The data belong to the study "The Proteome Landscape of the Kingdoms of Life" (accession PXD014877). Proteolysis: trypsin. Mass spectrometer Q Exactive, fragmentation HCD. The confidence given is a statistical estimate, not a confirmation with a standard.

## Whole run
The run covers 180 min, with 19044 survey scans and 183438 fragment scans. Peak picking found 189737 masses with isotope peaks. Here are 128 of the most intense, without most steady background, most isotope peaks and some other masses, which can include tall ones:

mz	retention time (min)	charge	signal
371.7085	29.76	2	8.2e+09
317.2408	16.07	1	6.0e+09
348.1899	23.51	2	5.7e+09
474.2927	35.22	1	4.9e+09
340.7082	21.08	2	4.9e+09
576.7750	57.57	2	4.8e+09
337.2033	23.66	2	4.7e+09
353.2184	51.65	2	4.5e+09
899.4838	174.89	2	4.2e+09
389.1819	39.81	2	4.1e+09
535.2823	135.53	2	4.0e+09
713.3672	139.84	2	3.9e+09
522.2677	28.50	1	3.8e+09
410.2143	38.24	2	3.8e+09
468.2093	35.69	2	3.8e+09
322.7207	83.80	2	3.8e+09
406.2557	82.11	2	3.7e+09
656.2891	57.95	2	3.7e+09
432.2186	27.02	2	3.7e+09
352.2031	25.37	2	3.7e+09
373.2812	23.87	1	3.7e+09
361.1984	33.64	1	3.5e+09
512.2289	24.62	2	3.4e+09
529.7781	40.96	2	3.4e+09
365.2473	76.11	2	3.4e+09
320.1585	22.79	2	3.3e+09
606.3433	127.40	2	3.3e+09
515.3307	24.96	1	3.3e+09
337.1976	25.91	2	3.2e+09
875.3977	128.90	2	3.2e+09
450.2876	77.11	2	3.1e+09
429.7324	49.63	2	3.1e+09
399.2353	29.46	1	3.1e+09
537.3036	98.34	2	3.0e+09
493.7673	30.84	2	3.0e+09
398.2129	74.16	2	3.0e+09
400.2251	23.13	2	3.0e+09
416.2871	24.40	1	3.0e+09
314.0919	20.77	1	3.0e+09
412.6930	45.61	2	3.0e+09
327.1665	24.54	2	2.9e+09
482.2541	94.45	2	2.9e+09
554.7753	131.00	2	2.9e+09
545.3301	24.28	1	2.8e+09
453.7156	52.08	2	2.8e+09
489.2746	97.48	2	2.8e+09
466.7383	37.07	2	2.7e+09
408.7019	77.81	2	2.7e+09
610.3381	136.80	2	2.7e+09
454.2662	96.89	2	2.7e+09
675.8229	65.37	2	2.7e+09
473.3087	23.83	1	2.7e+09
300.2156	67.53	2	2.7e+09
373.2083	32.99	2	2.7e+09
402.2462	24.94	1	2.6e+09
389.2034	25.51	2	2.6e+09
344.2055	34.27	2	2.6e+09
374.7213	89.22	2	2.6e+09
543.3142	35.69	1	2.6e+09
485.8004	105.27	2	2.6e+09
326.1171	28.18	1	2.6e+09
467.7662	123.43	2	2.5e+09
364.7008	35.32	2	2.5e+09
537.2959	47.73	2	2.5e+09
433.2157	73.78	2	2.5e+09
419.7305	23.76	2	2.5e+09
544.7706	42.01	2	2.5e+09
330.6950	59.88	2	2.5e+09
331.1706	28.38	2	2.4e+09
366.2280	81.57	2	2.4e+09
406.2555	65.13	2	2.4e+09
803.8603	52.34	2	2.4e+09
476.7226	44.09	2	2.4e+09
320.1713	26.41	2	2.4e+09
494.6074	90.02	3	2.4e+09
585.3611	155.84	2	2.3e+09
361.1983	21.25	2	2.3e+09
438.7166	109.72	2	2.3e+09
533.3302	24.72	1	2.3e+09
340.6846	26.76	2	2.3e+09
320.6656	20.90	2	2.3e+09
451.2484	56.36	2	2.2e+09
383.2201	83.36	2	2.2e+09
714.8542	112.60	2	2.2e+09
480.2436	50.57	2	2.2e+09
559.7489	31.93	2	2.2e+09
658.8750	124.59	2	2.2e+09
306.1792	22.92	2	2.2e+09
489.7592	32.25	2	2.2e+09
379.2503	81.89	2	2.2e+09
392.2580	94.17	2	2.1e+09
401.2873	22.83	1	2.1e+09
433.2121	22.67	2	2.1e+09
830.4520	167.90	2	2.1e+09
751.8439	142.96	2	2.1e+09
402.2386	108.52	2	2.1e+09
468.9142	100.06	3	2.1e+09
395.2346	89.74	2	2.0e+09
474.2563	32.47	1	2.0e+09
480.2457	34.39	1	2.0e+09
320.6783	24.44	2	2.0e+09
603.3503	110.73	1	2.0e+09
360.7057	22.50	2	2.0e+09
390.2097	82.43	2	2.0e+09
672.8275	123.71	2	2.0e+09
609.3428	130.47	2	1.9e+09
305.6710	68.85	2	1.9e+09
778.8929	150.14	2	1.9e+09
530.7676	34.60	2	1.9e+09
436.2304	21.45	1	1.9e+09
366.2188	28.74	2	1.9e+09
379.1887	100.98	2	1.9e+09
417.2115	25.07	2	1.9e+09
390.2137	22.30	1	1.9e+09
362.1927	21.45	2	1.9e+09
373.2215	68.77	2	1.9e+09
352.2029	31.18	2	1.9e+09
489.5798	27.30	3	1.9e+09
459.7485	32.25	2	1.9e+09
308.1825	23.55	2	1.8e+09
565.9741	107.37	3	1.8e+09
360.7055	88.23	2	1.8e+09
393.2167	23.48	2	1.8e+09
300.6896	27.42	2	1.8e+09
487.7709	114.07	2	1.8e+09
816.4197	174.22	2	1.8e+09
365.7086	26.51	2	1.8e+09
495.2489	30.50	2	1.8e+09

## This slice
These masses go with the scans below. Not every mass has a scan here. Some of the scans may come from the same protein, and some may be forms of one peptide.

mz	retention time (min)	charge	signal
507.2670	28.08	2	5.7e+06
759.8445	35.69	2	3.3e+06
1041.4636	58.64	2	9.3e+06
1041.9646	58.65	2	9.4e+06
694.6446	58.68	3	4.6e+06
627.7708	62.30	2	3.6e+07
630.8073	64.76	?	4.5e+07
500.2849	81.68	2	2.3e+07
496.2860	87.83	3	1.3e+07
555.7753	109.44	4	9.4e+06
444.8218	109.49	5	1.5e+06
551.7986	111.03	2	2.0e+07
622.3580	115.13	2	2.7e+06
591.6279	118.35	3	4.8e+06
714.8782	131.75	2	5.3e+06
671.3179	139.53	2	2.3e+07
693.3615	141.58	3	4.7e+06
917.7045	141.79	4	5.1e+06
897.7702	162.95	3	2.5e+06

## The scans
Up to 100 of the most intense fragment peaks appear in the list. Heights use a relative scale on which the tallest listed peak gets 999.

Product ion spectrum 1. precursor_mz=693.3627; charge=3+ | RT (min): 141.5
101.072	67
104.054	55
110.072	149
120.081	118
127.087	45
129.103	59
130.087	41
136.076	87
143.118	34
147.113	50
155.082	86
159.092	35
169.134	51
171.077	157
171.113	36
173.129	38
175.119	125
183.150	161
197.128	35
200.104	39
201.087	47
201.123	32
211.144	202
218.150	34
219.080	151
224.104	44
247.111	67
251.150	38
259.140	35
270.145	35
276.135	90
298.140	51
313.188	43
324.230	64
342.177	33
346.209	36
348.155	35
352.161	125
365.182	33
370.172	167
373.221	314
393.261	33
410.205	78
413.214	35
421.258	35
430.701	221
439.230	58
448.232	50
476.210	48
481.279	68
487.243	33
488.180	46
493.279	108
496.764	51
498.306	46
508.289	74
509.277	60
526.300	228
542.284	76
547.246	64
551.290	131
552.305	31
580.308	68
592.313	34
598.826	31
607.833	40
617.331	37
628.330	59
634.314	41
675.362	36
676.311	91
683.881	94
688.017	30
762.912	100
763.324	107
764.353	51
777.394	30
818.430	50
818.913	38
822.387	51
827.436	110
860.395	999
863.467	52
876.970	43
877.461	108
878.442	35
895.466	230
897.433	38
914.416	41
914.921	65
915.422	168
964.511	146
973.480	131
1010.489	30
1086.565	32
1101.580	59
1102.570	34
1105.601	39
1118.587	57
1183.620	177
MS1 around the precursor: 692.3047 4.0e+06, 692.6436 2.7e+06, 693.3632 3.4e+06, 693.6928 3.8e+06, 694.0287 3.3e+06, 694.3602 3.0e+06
Peak labels: -
Possible peptides: none found

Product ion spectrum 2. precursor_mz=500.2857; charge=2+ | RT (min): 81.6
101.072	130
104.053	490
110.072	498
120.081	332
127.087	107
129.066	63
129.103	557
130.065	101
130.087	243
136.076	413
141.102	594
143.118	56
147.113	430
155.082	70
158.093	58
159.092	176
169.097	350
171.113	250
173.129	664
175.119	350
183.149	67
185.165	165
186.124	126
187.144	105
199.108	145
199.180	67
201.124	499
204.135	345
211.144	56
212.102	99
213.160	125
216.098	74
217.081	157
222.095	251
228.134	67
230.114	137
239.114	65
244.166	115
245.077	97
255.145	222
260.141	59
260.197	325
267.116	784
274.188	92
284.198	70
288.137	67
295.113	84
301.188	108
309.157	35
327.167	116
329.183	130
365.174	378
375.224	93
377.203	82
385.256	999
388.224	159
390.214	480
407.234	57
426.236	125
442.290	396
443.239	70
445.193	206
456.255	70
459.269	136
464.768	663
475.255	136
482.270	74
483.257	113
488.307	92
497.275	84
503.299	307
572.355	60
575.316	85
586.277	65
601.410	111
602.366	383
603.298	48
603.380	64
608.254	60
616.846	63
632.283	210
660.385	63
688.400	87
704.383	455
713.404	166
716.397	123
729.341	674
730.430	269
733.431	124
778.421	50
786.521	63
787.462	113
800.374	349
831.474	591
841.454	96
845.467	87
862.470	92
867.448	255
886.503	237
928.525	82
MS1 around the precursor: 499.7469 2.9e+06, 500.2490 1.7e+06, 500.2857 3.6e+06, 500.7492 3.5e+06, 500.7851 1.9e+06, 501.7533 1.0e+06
Peak labels:
101.072 imm Q
129.103 y1-18
130.087 y1-17
141.102 a2
147.113 y1
159.092 imm W
169.097 b2
186.124 y2-18
204.135 y2
309.157 internal-PTQ-18
327.167 internal-PTQ
329.183 internal-TQV
390.214 y3
407.234 y7-18(2+)
426.236 internal-PTQV
456.255 y8-17(2+)
464.768 y8(2+)
497.275 b5
503.299 y4
602.366 y5
713.404 y6-17
730.430 y6
778.421 b7-18
831.474 y7
928.525 y8
Possible peptides:
  APTQVIWGK (99%)
Source protein: acylglycerol lipase (ABHD6, A0A8V1A7A0)

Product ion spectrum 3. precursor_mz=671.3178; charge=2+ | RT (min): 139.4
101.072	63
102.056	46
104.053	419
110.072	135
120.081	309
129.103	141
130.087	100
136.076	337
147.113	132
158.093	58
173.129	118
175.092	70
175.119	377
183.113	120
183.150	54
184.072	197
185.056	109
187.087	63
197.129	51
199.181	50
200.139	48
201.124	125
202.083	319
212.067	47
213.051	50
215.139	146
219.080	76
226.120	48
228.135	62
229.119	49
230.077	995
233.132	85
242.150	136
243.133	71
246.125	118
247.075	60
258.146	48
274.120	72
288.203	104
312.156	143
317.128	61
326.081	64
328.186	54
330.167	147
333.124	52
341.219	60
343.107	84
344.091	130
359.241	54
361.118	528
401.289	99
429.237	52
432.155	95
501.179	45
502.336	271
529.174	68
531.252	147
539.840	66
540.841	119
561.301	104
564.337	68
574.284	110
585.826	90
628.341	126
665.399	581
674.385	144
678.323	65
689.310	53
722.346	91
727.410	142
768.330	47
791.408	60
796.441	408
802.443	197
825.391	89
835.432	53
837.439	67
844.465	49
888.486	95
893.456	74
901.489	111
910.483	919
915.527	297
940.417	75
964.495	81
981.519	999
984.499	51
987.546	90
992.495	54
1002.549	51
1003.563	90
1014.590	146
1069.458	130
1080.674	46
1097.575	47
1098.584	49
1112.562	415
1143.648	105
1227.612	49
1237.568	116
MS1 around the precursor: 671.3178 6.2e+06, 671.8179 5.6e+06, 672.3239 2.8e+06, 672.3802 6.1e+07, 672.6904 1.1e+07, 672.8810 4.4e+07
Peak labels:
104.053 imm M
136.076 imm Y
158.093 y1-17
175.119 y1
197.129 internal-TL-18
202.083 a2
212.067 b2-18
213.051 b2-17
215.139 internal-TL
219.080 internal-DM-28
230.077 b2
247.075 internal-DM
288.203 y2
317.128 internal-MAN
333.124 a3
343.107 b3-18
344.091 b3-17
361.118 b3
401.289 y3
432.155 b4
502.336 y4
529.174 b5-17
665.399 y5
796.441 y6
893.456 y7-17
910.483 y7
964.495 y8-17
981.519 y8
1112.562 y9
Possible peptides:
  NDMANMYTLLR (99%)
Source protein: Cullin-2 (CUL2, A0A8V0XHD8)
Looks chimeric with: HLNEIDLFNNIDPNESK (3+, m/z 671.33): y1 147.113, y5 574.284, y6 689.310, b6 722.346, b7 835.432

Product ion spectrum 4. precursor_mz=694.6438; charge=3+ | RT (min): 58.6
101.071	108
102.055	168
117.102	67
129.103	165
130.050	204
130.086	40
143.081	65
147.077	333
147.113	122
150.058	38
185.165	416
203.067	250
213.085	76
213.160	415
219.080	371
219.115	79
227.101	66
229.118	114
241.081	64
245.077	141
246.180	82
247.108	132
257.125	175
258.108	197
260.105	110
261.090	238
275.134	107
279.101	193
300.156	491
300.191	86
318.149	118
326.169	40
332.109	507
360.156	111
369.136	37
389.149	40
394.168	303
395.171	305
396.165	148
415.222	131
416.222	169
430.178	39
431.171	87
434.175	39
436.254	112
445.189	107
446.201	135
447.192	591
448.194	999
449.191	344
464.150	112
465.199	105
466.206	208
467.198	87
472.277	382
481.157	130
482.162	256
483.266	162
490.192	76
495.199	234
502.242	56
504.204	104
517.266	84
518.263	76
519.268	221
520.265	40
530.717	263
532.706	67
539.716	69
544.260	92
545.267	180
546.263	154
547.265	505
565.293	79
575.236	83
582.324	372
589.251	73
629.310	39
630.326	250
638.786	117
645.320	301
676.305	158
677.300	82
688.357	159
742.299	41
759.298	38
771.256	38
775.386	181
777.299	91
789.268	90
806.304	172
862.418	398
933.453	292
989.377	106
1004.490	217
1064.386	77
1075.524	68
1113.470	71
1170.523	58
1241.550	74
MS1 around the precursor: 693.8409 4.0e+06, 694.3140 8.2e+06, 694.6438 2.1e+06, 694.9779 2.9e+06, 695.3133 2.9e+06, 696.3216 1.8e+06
Peak labels:
102.055 imm E
129.103 y1-18
130.086 y1-17
147.113 y1
246.180 y2
260.105 b2
389.149 b3
472.277 y4
490.192 b4
688.357 y6
759.298 b7-18
775.386 y7
777.299 b7
862.418 y8
933.453 y9
989.377 b9-18
1004.490 y10
1075.524 y11
Possible peptides:
  VC[Carbamidomethyl]ETGTEETAAASSSEPEVK (90%)
Source protein: Forkhead box K1 (FOXK1, A0A8V0ZAU7)

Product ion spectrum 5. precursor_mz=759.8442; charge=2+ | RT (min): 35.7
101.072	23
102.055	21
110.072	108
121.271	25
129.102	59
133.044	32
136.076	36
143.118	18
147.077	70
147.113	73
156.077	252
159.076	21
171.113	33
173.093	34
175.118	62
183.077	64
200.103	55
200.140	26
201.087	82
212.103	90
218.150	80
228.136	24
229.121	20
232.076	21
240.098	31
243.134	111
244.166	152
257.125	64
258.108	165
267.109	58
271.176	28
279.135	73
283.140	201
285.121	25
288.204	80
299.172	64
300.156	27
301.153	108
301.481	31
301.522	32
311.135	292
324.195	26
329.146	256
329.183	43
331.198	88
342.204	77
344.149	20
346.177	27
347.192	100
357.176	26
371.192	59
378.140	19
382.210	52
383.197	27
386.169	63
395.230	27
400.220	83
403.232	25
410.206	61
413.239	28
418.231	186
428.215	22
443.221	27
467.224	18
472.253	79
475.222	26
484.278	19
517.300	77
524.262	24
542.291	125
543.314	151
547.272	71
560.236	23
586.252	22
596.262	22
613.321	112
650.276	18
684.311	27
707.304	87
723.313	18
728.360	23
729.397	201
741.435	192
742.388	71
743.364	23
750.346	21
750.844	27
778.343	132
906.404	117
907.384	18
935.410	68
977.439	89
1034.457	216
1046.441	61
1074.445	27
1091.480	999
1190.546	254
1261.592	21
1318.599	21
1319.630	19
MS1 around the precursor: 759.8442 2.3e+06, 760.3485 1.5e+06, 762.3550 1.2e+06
Peak labels:
101.072 imm Q
102.055 a1
129.102 y1-18
133.044 imm C(cam)
143.118 internal-AV-28
147.113 y1
171.113 internal-AV
173.093 a2
183.077 b2-18
200.103 internal-AQ
201.087 b2
228.136 internal-GAV
232.076 internal-AC[Carbamidomethyl]
240.098 b3-18
244.166 y2
257.125 internal-GAQ
258.108 b3
299.172 internal-AGAV
301.153 a4
311.135 b4-18
329.146 b4
331.198 y3
400.220 a5
410.206 b5-18
428.215 b5
467.224 b6-18
547.272 y5
707.304 y6
750.844 precursor-18(2+)
778.343 y7
906.404 y8
977.439 y9
1034.457 y10
1074.445 y11-17
1091.480 y11
1190.546 y12
1261.592 y13
1318.599 y14
Possible peptides:
  EAGAVGGAQAC[Carbamidomethyl]SESPK (98%)
Source protein: GON-4-like protein (GON4L, A0A8V1ADR8)

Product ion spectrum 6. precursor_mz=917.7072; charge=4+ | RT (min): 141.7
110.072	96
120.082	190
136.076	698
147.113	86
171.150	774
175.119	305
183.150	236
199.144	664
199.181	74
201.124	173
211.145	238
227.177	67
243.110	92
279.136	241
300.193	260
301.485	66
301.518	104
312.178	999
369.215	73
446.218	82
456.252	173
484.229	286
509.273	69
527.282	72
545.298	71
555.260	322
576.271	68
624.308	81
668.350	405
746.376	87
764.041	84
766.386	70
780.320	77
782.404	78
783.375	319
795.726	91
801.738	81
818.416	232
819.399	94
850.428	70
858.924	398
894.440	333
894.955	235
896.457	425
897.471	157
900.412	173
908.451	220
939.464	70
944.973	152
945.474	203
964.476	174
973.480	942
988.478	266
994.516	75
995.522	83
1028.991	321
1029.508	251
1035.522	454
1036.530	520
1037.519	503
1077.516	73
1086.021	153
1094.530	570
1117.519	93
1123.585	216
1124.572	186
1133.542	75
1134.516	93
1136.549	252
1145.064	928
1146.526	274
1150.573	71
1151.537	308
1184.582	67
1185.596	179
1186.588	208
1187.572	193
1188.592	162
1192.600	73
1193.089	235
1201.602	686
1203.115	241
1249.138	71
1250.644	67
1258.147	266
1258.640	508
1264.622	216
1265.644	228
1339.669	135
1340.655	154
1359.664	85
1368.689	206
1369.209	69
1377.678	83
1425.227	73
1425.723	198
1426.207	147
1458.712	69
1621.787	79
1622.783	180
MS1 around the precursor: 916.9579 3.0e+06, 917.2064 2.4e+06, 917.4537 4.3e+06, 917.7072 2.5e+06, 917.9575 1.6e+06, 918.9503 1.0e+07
Peak labels:
110.072 imm H
136.076 imm Y
171.150 a2
175.119 y1
199.144 b2
199.181 internal-IL-28
201.124 internal-VT
227.177 internal-IL
243.110 internal-NQ
300.193 b3
312.178 y2
369.215 b4-18
456.252 b5-18
484.229 y4
527.282 b6-18
545.298 b6
555.260 y5
668.350 y6
746.376 b8
766.386 y15(2+)
783.375 y7
858.924 y18(2+)
894.440 y19(2+)
896.457 y8
944.973 y20(2+)
945.474 y20(2+) iso1
964.476 y21-18(2+)
973.480 y21(2+)
988.478 b11
995.522 y9
1028.991 y22-17(2+)
1037.519 y22(2+)
1086.021 y23-17(2+)
1094.530 y23(2+)
1123.585 y11
1133.542 b12-18
1134.516 b12-17
1136.549 b24(2+)
1145.064 y24(2+)
1151.537 b12
1192.600 y25-18(2+)
1193.089 y25-17(2+)
1201.602 y25(2+)
1249.138 y26-18(2+)
1258.147 y26(2+)
1258.640 y26(2+) iso1
1264.622 b13
1265.644 y13
1339.669 y27(2+)
1359.664 b14-18
1377.678 b14
1425.227 y29(2+)
1425.723 y29(2+) iso1
Possible peptides:
  VVTSSANSANGYILTNQGTAGGAHEAAGAVLDLAGDHR via the M+2 peak (99%)
Source protein: Forkhead box K1 (FOXK1, A0A8V0ZAU7)

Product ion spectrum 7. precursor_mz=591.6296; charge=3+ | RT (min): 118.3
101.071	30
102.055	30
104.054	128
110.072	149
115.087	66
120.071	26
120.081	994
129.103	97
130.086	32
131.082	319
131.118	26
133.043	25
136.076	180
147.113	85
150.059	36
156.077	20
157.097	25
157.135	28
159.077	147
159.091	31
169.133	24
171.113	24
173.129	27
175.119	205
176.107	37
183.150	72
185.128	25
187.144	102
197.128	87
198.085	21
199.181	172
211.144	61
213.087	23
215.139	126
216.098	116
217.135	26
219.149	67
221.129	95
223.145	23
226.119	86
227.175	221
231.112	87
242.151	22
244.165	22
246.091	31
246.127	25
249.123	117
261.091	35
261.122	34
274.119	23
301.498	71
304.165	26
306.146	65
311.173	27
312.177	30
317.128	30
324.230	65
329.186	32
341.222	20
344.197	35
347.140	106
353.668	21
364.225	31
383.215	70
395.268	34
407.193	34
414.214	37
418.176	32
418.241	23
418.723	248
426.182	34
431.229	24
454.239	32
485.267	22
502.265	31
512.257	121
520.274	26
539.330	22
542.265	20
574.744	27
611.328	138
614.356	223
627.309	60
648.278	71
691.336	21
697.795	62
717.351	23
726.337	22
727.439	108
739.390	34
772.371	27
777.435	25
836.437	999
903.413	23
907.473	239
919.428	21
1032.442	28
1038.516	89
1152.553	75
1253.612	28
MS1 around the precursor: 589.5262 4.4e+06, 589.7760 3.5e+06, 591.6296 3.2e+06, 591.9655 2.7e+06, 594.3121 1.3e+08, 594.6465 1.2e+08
Peak labels:
101.071 imm Q
102.055 imm E
104.054 imm M
110.072 imm H
120.081 imm F
131.082 a2
159.077 b2
175.119 y1
187.144 internal-TL-28
197.128 internal-TL-18
215.139 internal-TL
216.098 internal-TN
221.129 internal-FT-28
226.119 internal-PQ
231.112 internal-FT-18
246.091 internal-NM
249.123 internal-FT
306.146 b3
312.177 y2
317.128 internal-NMA
347.140 internal-TNM
383.215 y3
407.193 b4
418.176 internal-TNMA
418.723 y7(2+)
454.239 y8(2+)
502.265 b5-18
512.257 y4
520.274 b5
611.328 y5
627.309 y11(2+)
717.351 b7-18
739.390 y6
836.437 y7
907.473 y8
919.428 b9-18
1038.516 y9
1152.553 y10
1253.612 y11
Possible peptides:
  SAFTLTNMAPQVEAHR (99%)
Source protein: GON-4-like protein (GON4L, A0A8V1ADR8)

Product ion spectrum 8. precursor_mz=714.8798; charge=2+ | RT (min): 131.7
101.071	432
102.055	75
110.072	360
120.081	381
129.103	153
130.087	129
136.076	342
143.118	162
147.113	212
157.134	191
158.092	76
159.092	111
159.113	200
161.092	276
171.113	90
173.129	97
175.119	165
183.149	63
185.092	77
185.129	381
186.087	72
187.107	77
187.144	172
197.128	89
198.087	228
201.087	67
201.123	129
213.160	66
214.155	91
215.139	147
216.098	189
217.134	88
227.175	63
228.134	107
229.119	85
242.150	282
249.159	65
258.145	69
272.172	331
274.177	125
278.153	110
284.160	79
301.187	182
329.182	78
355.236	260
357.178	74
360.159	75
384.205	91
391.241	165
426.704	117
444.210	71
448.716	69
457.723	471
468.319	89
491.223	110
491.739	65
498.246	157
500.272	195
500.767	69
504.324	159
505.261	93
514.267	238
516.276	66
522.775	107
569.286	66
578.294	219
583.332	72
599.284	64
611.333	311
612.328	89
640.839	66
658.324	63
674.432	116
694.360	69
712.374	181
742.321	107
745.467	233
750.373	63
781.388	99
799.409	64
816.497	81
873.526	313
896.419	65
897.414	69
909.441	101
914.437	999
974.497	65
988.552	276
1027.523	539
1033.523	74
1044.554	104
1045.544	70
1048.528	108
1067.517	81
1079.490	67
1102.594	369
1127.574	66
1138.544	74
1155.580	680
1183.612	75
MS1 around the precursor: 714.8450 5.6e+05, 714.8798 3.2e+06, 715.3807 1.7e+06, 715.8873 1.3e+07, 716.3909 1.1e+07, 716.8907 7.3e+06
Peak labels:
101.071 imm Q
110.072 imm H
120.081 imm F
161.092 y2
274.177 y3
329.182 internal-NIT
355.236 internal-LQL
357.178 internal-DLQ
384.205 b3
444.210 internal-SDLQ
448.716 b8-18(2+)
457.723 b8(2+)
498.246 b4
505.261 b9-18(2+)
514.267 b9(2+)
569.286 b10-18(2+)
578.294 b10(2+)
583.332 a5
611.333 b5
712.374 b6
799.409 b7
896.419 b8-18
897.414 b8-17
914.437 b8
1027.523 b9
1045.544 y10
1138.544 b10-17
1155.580 b10
Possible peptides:
  FVHNITSDLQLAA (99%)
Source protein: Forkhead box K1 (FOXK1, A0A8V0ZAU7)

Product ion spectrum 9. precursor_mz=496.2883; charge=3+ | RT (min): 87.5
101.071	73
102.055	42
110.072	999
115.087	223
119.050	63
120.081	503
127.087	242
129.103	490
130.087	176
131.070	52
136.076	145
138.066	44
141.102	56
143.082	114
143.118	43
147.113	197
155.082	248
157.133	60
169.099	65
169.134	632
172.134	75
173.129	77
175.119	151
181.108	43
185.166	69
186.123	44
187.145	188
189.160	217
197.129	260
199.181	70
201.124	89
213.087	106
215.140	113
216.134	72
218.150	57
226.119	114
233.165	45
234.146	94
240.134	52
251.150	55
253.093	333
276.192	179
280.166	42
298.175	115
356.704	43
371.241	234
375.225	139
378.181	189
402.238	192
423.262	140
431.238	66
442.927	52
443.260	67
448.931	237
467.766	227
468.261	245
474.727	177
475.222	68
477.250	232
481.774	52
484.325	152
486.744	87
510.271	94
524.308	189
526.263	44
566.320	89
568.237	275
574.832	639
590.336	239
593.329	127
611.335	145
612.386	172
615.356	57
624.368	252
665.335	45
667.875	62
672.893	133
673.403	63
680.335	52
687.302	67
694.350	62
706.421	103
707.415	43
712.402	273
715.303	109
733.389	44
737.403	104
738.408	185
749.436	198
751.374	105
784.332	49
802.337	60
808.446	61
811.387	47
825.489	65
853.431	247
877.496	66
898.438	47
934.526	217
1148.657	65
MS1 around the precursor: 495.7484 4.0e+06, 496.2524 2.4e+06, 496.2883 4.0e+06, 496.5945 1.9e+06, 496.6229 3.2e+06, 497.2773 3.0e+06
Peak labels:
101.071 imm Q
110.072 imm H
115.087 a2
143.082 b2
175.119 y1
186.123 y3(2+)
240.134 b3
280.166 internal-PVT-18
298.175 internal-PVT
371.241 y3
375.225 y6(2+)
448.931 y12(3+)
467.766 y8(2+)
484.325 y4
524.308 y9(2+)
566.320 y10-17(2+)
574.832 y10(2+)
612.386 y5
615.356 y11-18(2+)
624.368 y11(2+)
672.893 y12(2+)
749.436 y6
877.496 y7
934.526 y8
1148.657 y10
Possible peptides:
  AAPVTIGQHQLPVR (99%)
Source protein: Forkhead box K1 (FOXK1, A0A8V0ZAU7)

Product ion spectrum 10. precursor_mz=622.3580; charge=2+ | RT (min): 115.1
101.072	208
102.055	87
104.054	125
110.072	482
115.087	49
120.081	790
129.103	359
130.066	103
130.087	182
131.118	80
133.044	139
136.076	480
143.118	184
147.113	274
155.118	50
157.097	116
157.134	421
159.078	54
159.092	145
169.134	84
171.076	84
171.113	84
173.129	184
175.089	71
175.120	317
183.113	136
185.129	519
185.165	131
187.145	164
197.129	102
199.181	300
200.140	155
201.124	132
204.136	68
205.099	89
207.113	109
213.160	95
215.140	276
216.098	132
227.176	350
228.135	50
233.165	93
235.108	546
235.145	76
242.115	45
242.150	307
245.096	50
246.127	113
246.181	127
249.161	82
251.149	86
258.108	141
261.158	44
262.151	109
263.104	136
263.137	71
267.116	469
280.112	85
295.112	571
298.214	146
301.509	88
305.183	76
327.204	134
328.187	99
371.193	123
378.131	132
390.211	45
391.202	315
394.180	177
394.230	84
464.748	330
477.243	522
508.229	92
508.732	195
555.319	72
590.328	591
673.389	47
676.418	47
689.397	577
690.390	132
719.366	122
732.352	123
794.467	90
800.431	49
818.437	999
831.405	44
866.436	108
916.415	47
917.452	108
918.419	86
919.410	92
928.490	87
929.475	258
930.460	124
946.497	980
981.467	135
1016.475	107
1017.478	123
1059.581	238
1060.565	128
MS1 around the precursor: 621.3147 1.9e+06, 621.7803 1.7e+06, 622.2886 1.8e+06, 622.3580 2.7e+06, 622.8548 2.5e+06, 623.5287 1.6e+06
Peak labels:
101.072 imm Q
102.055 imm E
157.134 a2
175.120 y1
185.129 b2
262.151 y2
298.214 b3
371.193 internal-IQE
390.211 y3
464.748 y8-18(2+)
477.243 y4
555.319 b5
590.328 y5
689.397 y6
800.431 y7-18
818.437 y7
928.490 y8-18
929.475 y8-17
946.497 y8
1059.581 y9
Possible peptides:
  ALIQEVISQSR (90%)
Source protein: Cullin-2 (CUL2, A0A8V0XHD8)

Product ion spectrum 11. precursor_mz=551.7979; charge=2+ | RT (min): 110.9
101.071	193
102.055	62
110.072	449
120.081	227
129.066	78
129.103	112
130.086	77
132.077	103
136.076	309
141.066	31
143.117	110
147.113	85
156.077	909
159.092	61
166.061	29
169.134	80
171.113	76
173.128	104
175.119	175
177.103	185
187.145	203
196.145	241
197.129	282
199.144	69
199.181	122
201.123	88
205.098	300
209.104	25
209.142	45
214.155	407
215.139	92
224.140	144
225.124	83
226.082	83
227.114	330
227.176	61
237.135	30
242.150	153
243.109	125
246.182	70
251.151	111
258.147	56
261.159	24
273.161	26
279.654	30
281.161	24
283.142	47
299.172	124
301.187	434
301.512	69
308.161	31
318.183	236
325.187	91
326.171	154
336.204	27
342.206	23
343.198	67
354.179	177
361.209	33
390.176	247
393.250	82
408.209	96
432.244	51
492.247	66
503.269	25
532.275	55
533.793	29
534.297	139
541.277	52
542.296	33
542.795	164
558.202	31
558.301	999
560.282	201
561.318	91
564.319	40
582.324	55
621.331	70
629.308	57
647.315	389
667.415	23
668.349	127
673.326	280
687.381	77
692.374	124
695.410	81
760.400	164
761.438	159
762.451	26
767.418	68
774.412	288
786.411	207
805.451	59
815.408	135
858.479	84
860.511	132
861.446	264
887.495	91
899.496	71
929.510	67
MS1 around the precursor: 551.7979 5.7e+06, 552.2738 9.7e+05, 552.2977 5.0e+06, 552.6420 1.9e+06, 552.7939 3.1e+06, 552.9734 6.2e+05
Peak labels:
101.071 a1
110.072 imm H
136.076 imm Y
156.077 y1
209.104 y2-18
214.155 a2
224.140 b2-18
225.124 b2-17
227.114 y2
242.150 b2
258.147 internal-LSG
325.187 b3-18
326.171 b3-17
343.198 b3
390.176 y3
542.795 precursor-18(2+)
560.282 y5
582.324 b6-18
629.308 y6-18
647.315 y6
695.410 b7-18
760.400 y7
858.479 b8-18
861.446 y8
929.510 b9-18
Possible peptides:
  QLTLSGIYAH (99%)
Source protein: Forkhead box K1 (FOXK1, A0A8V0ZAU7)

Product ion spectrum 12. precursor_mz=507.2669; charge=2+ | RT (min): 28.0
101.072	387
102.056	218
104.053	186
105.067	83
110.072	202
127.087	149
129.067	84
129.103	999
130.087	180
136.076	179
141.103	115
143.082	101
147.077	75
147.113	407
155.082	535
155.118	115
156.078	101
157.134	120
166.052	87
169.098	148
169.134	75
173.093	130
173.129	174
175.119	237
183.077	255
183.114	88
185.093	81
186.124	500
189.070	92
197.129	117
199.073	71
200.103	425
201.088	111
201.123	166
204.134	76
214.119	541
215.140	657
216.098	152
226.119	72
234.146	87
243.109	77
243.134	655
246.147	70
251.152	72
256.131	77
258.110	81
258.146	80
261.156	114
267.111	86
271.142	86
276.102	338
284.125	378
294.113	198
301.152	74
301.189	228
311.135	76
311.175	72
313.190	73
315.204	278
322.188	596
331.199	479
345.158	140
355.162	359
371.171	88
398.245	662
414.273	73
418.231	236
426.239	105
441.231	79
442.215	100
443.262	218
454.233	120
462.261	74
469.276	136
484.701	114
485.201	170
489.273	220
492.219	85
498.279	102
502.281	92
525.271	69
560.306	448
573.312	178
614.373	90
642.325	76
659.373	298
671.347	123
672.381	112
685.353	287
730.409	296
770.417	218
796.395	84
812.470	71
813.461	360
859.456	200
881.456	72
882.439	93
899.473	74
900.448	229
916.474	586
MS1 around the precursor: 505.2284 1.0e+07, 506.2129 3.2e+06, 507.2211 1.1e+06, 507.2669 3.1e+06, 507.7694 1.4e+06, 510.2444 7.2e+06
Peak labels:
101.072 imm Q
102.056 imm E
129.103 y1-18
130.087 y1-17
147.113 y1
173.129 a2
183.114 b2-18
186.124 y2-18
201.123 b2
204.134 y2
301.189 y3
311.175 b3-18
398.245 y4
442.215 y9-17(2+)
469.276 y5
685.353 y7
796.395 y8-17
882.439 y9-18
900.448 y9
Possible peptides:
  LSQSEAPPGK (90%)
Source protein: GON-4-like protein (GON4L, A0A8V1ADR8)
Looks chimeric with: PGEAVAASPSK (2+, m/z 507.27): b2 155.082, y2 234.146, b3 284.125, y3 331.199, b4 355.162, y4 418.231, b5 454.233, b6 525.271, y6 560.306, y7 659.373, y8 730.409, y9 859.456, y10 916.474

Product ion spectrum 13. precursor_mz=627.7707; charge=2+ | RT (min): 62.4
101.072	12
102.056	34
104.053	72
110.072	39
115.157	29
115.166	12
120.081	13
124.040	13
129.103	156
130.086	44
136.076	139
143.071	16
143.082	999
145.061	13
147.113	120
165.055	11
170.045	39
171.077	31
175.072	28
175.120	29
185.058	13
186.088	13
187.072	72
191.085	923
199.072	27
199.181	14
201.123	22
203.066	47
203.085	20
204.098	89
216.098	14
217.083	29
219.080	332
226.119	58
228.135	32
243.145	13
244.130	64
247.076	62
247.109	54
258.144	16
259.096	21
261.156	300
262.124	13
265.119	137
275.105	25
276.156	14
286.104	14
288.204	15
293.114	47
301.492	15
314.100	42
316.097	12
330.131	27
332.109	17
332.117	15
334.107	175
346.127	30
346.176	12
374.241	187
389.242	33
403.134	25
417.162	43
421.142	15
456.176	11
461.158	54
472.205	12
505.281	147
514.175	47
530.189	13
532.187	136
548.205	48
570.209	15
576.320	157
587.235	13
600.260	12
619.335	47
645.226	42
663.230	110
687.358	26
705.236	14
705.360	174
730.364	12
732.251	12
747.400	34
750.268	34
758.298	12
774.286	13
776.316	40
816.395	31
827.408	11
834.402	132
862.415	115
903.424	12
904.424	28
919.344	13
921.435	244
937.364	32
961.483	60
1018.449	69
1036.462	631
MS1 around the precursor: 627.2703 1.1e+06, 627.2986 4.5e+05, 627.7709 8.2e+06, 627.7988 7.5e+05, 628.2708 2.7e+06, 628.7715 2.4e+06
Peak labels:
102.056 imm E
104.053 imm M
129.103 y1-18
130.086 y1-17
147.113 y1
175.072 internal-DS-28
185.058 internal-DS-18
191.085 a2
199.072 internal-SE-18
203.066 internal-DS
203.085 internal-AM
217.083 internal-SE
219.080 b2
228.135 internal-IN
243.145 y2-18
244.130 y2-17
247.076 internal-MD
261.156 y2
314.100 internal-DSE-18
316.097 b3-18
330.131 internal-EEA
332.109 internal-DSE
334.107 b3
346.127 internal-SEE
374.241 y3
417.162 internal-SEEA
421.142 b4
505.281 y4
576.320 y5
705.360 y6
732.251 b7-18
750.268 b7
816.395 y7-18
834.402 y7
903.424 y8-18
921.435 y8
1018.449 y9-18
1036.462 y9
Possible peptides:
  SMDSEEAMINK (99%)
Source protein: Cullin-2 (CUL2, A0A8V0XHD8)

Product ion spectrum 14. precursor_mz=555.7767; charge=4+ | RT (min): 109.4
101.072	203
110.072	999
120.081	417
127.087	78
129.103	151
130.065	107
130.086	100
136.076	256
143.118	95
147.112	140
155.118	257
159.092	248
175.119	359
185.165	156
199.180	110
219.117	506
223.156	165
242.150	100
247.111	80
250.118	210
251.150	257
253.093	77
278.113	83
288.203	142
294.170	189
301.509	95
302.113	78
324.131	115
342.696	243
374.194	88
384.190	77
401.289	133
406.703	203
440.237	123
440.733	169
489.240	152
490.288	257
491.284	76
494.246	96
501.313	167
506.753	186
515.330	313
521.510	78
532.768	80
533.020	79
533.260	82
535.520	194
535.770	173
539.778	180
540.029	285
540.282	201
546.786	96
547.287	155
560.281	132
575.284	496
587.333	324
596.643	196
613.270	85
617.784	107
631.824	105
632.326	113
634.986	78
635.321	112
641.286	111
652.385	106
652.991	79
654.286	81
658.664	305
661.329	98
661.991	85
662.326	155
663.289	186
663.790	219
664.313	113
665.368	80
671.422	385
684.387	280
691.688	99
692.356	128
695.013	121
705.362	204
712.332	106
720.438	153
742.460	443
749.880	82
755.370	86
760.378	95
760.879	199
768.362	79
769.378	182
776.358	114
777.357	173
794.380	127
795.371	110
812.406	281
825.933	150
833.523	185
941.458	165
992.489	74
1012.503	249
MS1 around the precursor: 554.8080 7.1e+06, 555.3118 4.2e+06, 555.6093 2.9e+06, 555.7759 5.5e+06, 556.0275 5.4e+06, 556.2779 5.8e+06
Peak labels:
101.072 imm Q
110.072 imm H
120.081 imm F
175.119 y1
219.117 a2
247.111 b2
288.203 y2
324.131 internal-ADH
401.289 y3
494.246 y16(4+)
506.753 y8(2+)
515.330 y4
539.778 precursor-64(4+)
540.029 precursor-64(4+) iso1
540.282 precursor-64(4+) iso2
575.284 y9(2+)
596.643 y14(3+)
631.824 y10(2+)
632.326 y10(2+) iso1
634.986 y15(3+)
635.321 y15(3+) iso1
652.385 y5
658.664 y16(3+)
691.688 y17(3+)
705.362 y11(2+)
760.378 y12-18(2+)
760.879 y12-17(2+)
769.378 y12(2+)
825.933 y13(2+)
941.458 y7
1012.503 y8
Possible peptides:
  M[Oxidation]VADHLQFLHAEC[Carbamidomethyl]HNIIR (99%)
Source protein: Cullin-2 (CUL2, A0A8V0XHD8)

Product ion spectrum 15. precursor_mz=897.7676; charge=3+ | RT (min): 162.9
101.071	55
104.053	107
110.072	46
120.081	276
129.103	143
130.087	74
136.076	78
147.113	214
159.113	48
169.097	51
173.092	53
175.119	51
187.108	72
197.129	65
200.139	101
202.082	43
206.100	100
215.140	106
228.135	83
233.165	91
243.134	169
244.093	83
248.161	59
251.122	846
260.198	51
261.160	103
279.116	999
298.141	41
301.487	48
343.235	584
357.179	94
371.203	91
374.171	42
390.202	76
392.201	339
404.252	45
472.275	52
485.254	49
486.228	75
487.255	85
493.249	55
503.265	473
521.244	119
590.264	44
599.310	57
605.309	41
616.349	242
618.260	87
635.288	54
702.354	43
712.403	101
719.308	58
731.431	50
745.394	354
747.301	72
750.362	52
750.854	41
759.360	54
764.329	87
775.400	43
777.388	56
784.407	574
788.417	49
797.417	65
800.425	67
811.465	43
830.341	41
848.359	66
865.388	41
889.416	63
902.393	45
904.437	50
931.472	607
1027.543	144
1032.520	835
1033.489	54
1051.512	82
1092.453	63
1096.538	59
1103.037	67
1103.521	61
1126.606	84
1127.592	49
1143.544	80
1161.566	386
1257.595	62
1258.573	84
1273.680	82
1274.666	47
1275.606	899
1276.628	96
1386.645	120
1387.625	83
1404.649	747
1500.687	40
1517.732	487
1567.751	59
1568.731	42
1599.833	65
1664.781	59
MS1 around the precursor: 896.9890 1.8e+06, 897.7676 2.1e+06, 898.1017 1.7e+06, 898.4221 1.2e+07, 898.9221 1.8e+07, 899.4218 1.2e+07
Peak labels:
101.071 imm Q
104.053 imm M
110.072 imm H
120.081 imm F
129.103 y1-18
130.087 y1-17
147.113 y1
173.092 b2
371.203 y3
374.171 b4
487.255 b5
599.310 y5
702.354 b7
712.403 y6
800.425 y14(2+)
811.465 y7
1027.543 y9
1092.453 b10
1103.037 y19(2+)
1126.606 y10
1273.680 y11
1599.833 y14
1664.781 b15
Possible peptides:
  ATSNLSQENM[Oxidation]PTQFVESVLEVHSK (90%)
Source protein: Cullin-2 (CUL2, A0A8V0XHD8)
Looks chimeric with: MFLENETWELC[Carbamidomethyl]PVK (2+, m/z 898.42): b2 279.116, y3 343.235, b3 392.201, y4 503.265, b4 521.244, y5 616.349, b5 635.288, y6 745.394, b6 764.329, y7 931.472, y8 1032.520, y9 1161.566, y10 1275.606, y11 1404.649, y12 1517.732

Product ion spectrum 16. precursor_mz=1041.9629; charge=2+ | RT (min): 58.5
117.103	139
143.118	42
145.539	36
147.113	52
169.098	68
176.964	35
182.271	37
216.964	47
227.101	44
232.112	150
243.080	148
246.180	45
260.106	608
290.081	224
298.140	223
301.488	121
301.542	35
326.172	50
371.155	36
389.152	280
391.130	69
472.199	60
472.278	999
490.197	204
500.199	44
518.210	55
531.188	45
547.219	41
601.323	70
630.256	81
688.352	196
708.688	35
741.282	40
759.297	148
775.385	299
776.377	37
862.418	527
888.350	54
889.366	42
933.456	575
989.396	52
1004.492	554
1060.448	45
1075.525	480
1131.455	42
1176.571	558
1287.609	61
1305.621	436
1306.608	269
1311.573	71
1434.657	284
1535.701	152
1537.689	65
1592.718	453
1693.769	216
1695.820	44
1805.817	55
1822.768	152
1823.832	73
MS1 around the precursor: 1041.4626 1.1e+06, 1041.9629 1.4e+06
Peak labels:
147.113 y1
227.101 internal-EP
232.112 a2
246.180 y2
260.106 b2
290.081 internal-C[Carbamidomethyl]E
326.172 internal-PEV
389.152 b3
391.130 internal-C[Carbamidomethyl]ET
472.278 y4
490.197 b4
547.219 b5
601.323 y5
630.256 b6-18
688.352 y6
759.297 b7-18
775.385 y7
862.418 y8
888.350 b8-18
933.456 y9
989.396 b9-18
1004.492 y10
1075.525 y11
1131.455 b11-18
1176.571 y12
1287.609 y13-18
1305.621 y13
1434.657 y14
1535.701 y15
1592.718 y16
1693.769 y17
1805.817 y18-17
Possible peptides:
  VC[Carbamidomethyl]ETGTEETAAASSSEPEVK via the M+1 peak (99%)
Source protein: Forkhead box K1 (FOXK1, A0A8V0ZAU7)

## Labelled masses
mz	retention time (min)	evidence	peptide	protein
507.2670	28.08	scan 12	LSQSEAPPGK	GON4L
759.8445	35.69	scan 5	EAGAVGGAQAC[Carbamidomethyl]SESPK	GON4L
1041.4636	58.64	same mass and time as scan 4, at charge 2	VC[Carbamidomethyl]ETGTEETAAASSSEPEVK	FOXK1
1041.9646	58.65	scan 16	VC[Carbamidomethyl]ETGTEETAAASSSEPEVK via the M+1 peak	FOXK1
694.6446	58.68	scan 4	VC[Carbamidomethyl]ETGTEETAAASSSEPEVK	FOXK1
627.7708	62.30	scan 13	SMDSEEAMINK	CUL2
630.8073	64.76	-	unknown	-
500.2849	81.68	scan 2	APTQVIWGK	ABHD6
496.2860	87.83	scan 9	AAPVTIGQHQLPVR	FOXK1
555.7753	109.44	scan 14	M[Oxidation]VADHLQFLHAEC[Carbamidomethyl]HNIIR	CUL2
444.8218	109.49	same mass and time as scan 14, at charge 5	M[Oxidation]VADHLQFLHAEC[Carbamidomethyl]HNIIR	CUL2
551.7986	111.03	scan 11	QLTLSGIYAH	FOXK1
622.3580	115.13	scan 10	ALIQEVISQSR	CUL2
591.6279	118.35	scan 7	SAFTLTNMAPQVEAHR	GON4L
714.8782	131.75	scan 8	FVHNITSDLQLAA	FOXK1
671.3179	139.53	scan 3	NDMANMYTLLR	CUL2
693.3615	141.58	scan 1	unknown	-
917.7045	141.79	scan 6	VVTSSANSANGYILTNQGTAGGAHEAAGAVLDLAGDHR via the M+2 peak	FOXK1
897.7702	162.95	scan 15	ATSNLSQENM[Oxidation]PTQFVESVLEVHSK	CUL2

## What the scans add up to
- Scans 3, 10, 13, 14 and 15: 5 peptides of Cullin-2 (CUL2, A0A8V0XHD8). These scans cover residues 299-316, 321-331, 355-378, 479-489 and 701-711 of its 748 residues.
- Scans 4, 6, 8, 9, 11 and 16: 5 peptides of Forkhead box K1 (FOXK1, A0A8V0ZAU7). These scans cover residues 211-223, 268-277, 471-508, 551-564 and 608-627 of its 657 residues.
- Scans 5, 7 and 12: 3 peptides of GON-4-like protein (GON4L, A0A8V1ADR8). These scans cover residues 948-957, 1331-1346 and 1488-1503 of its 2215 residues.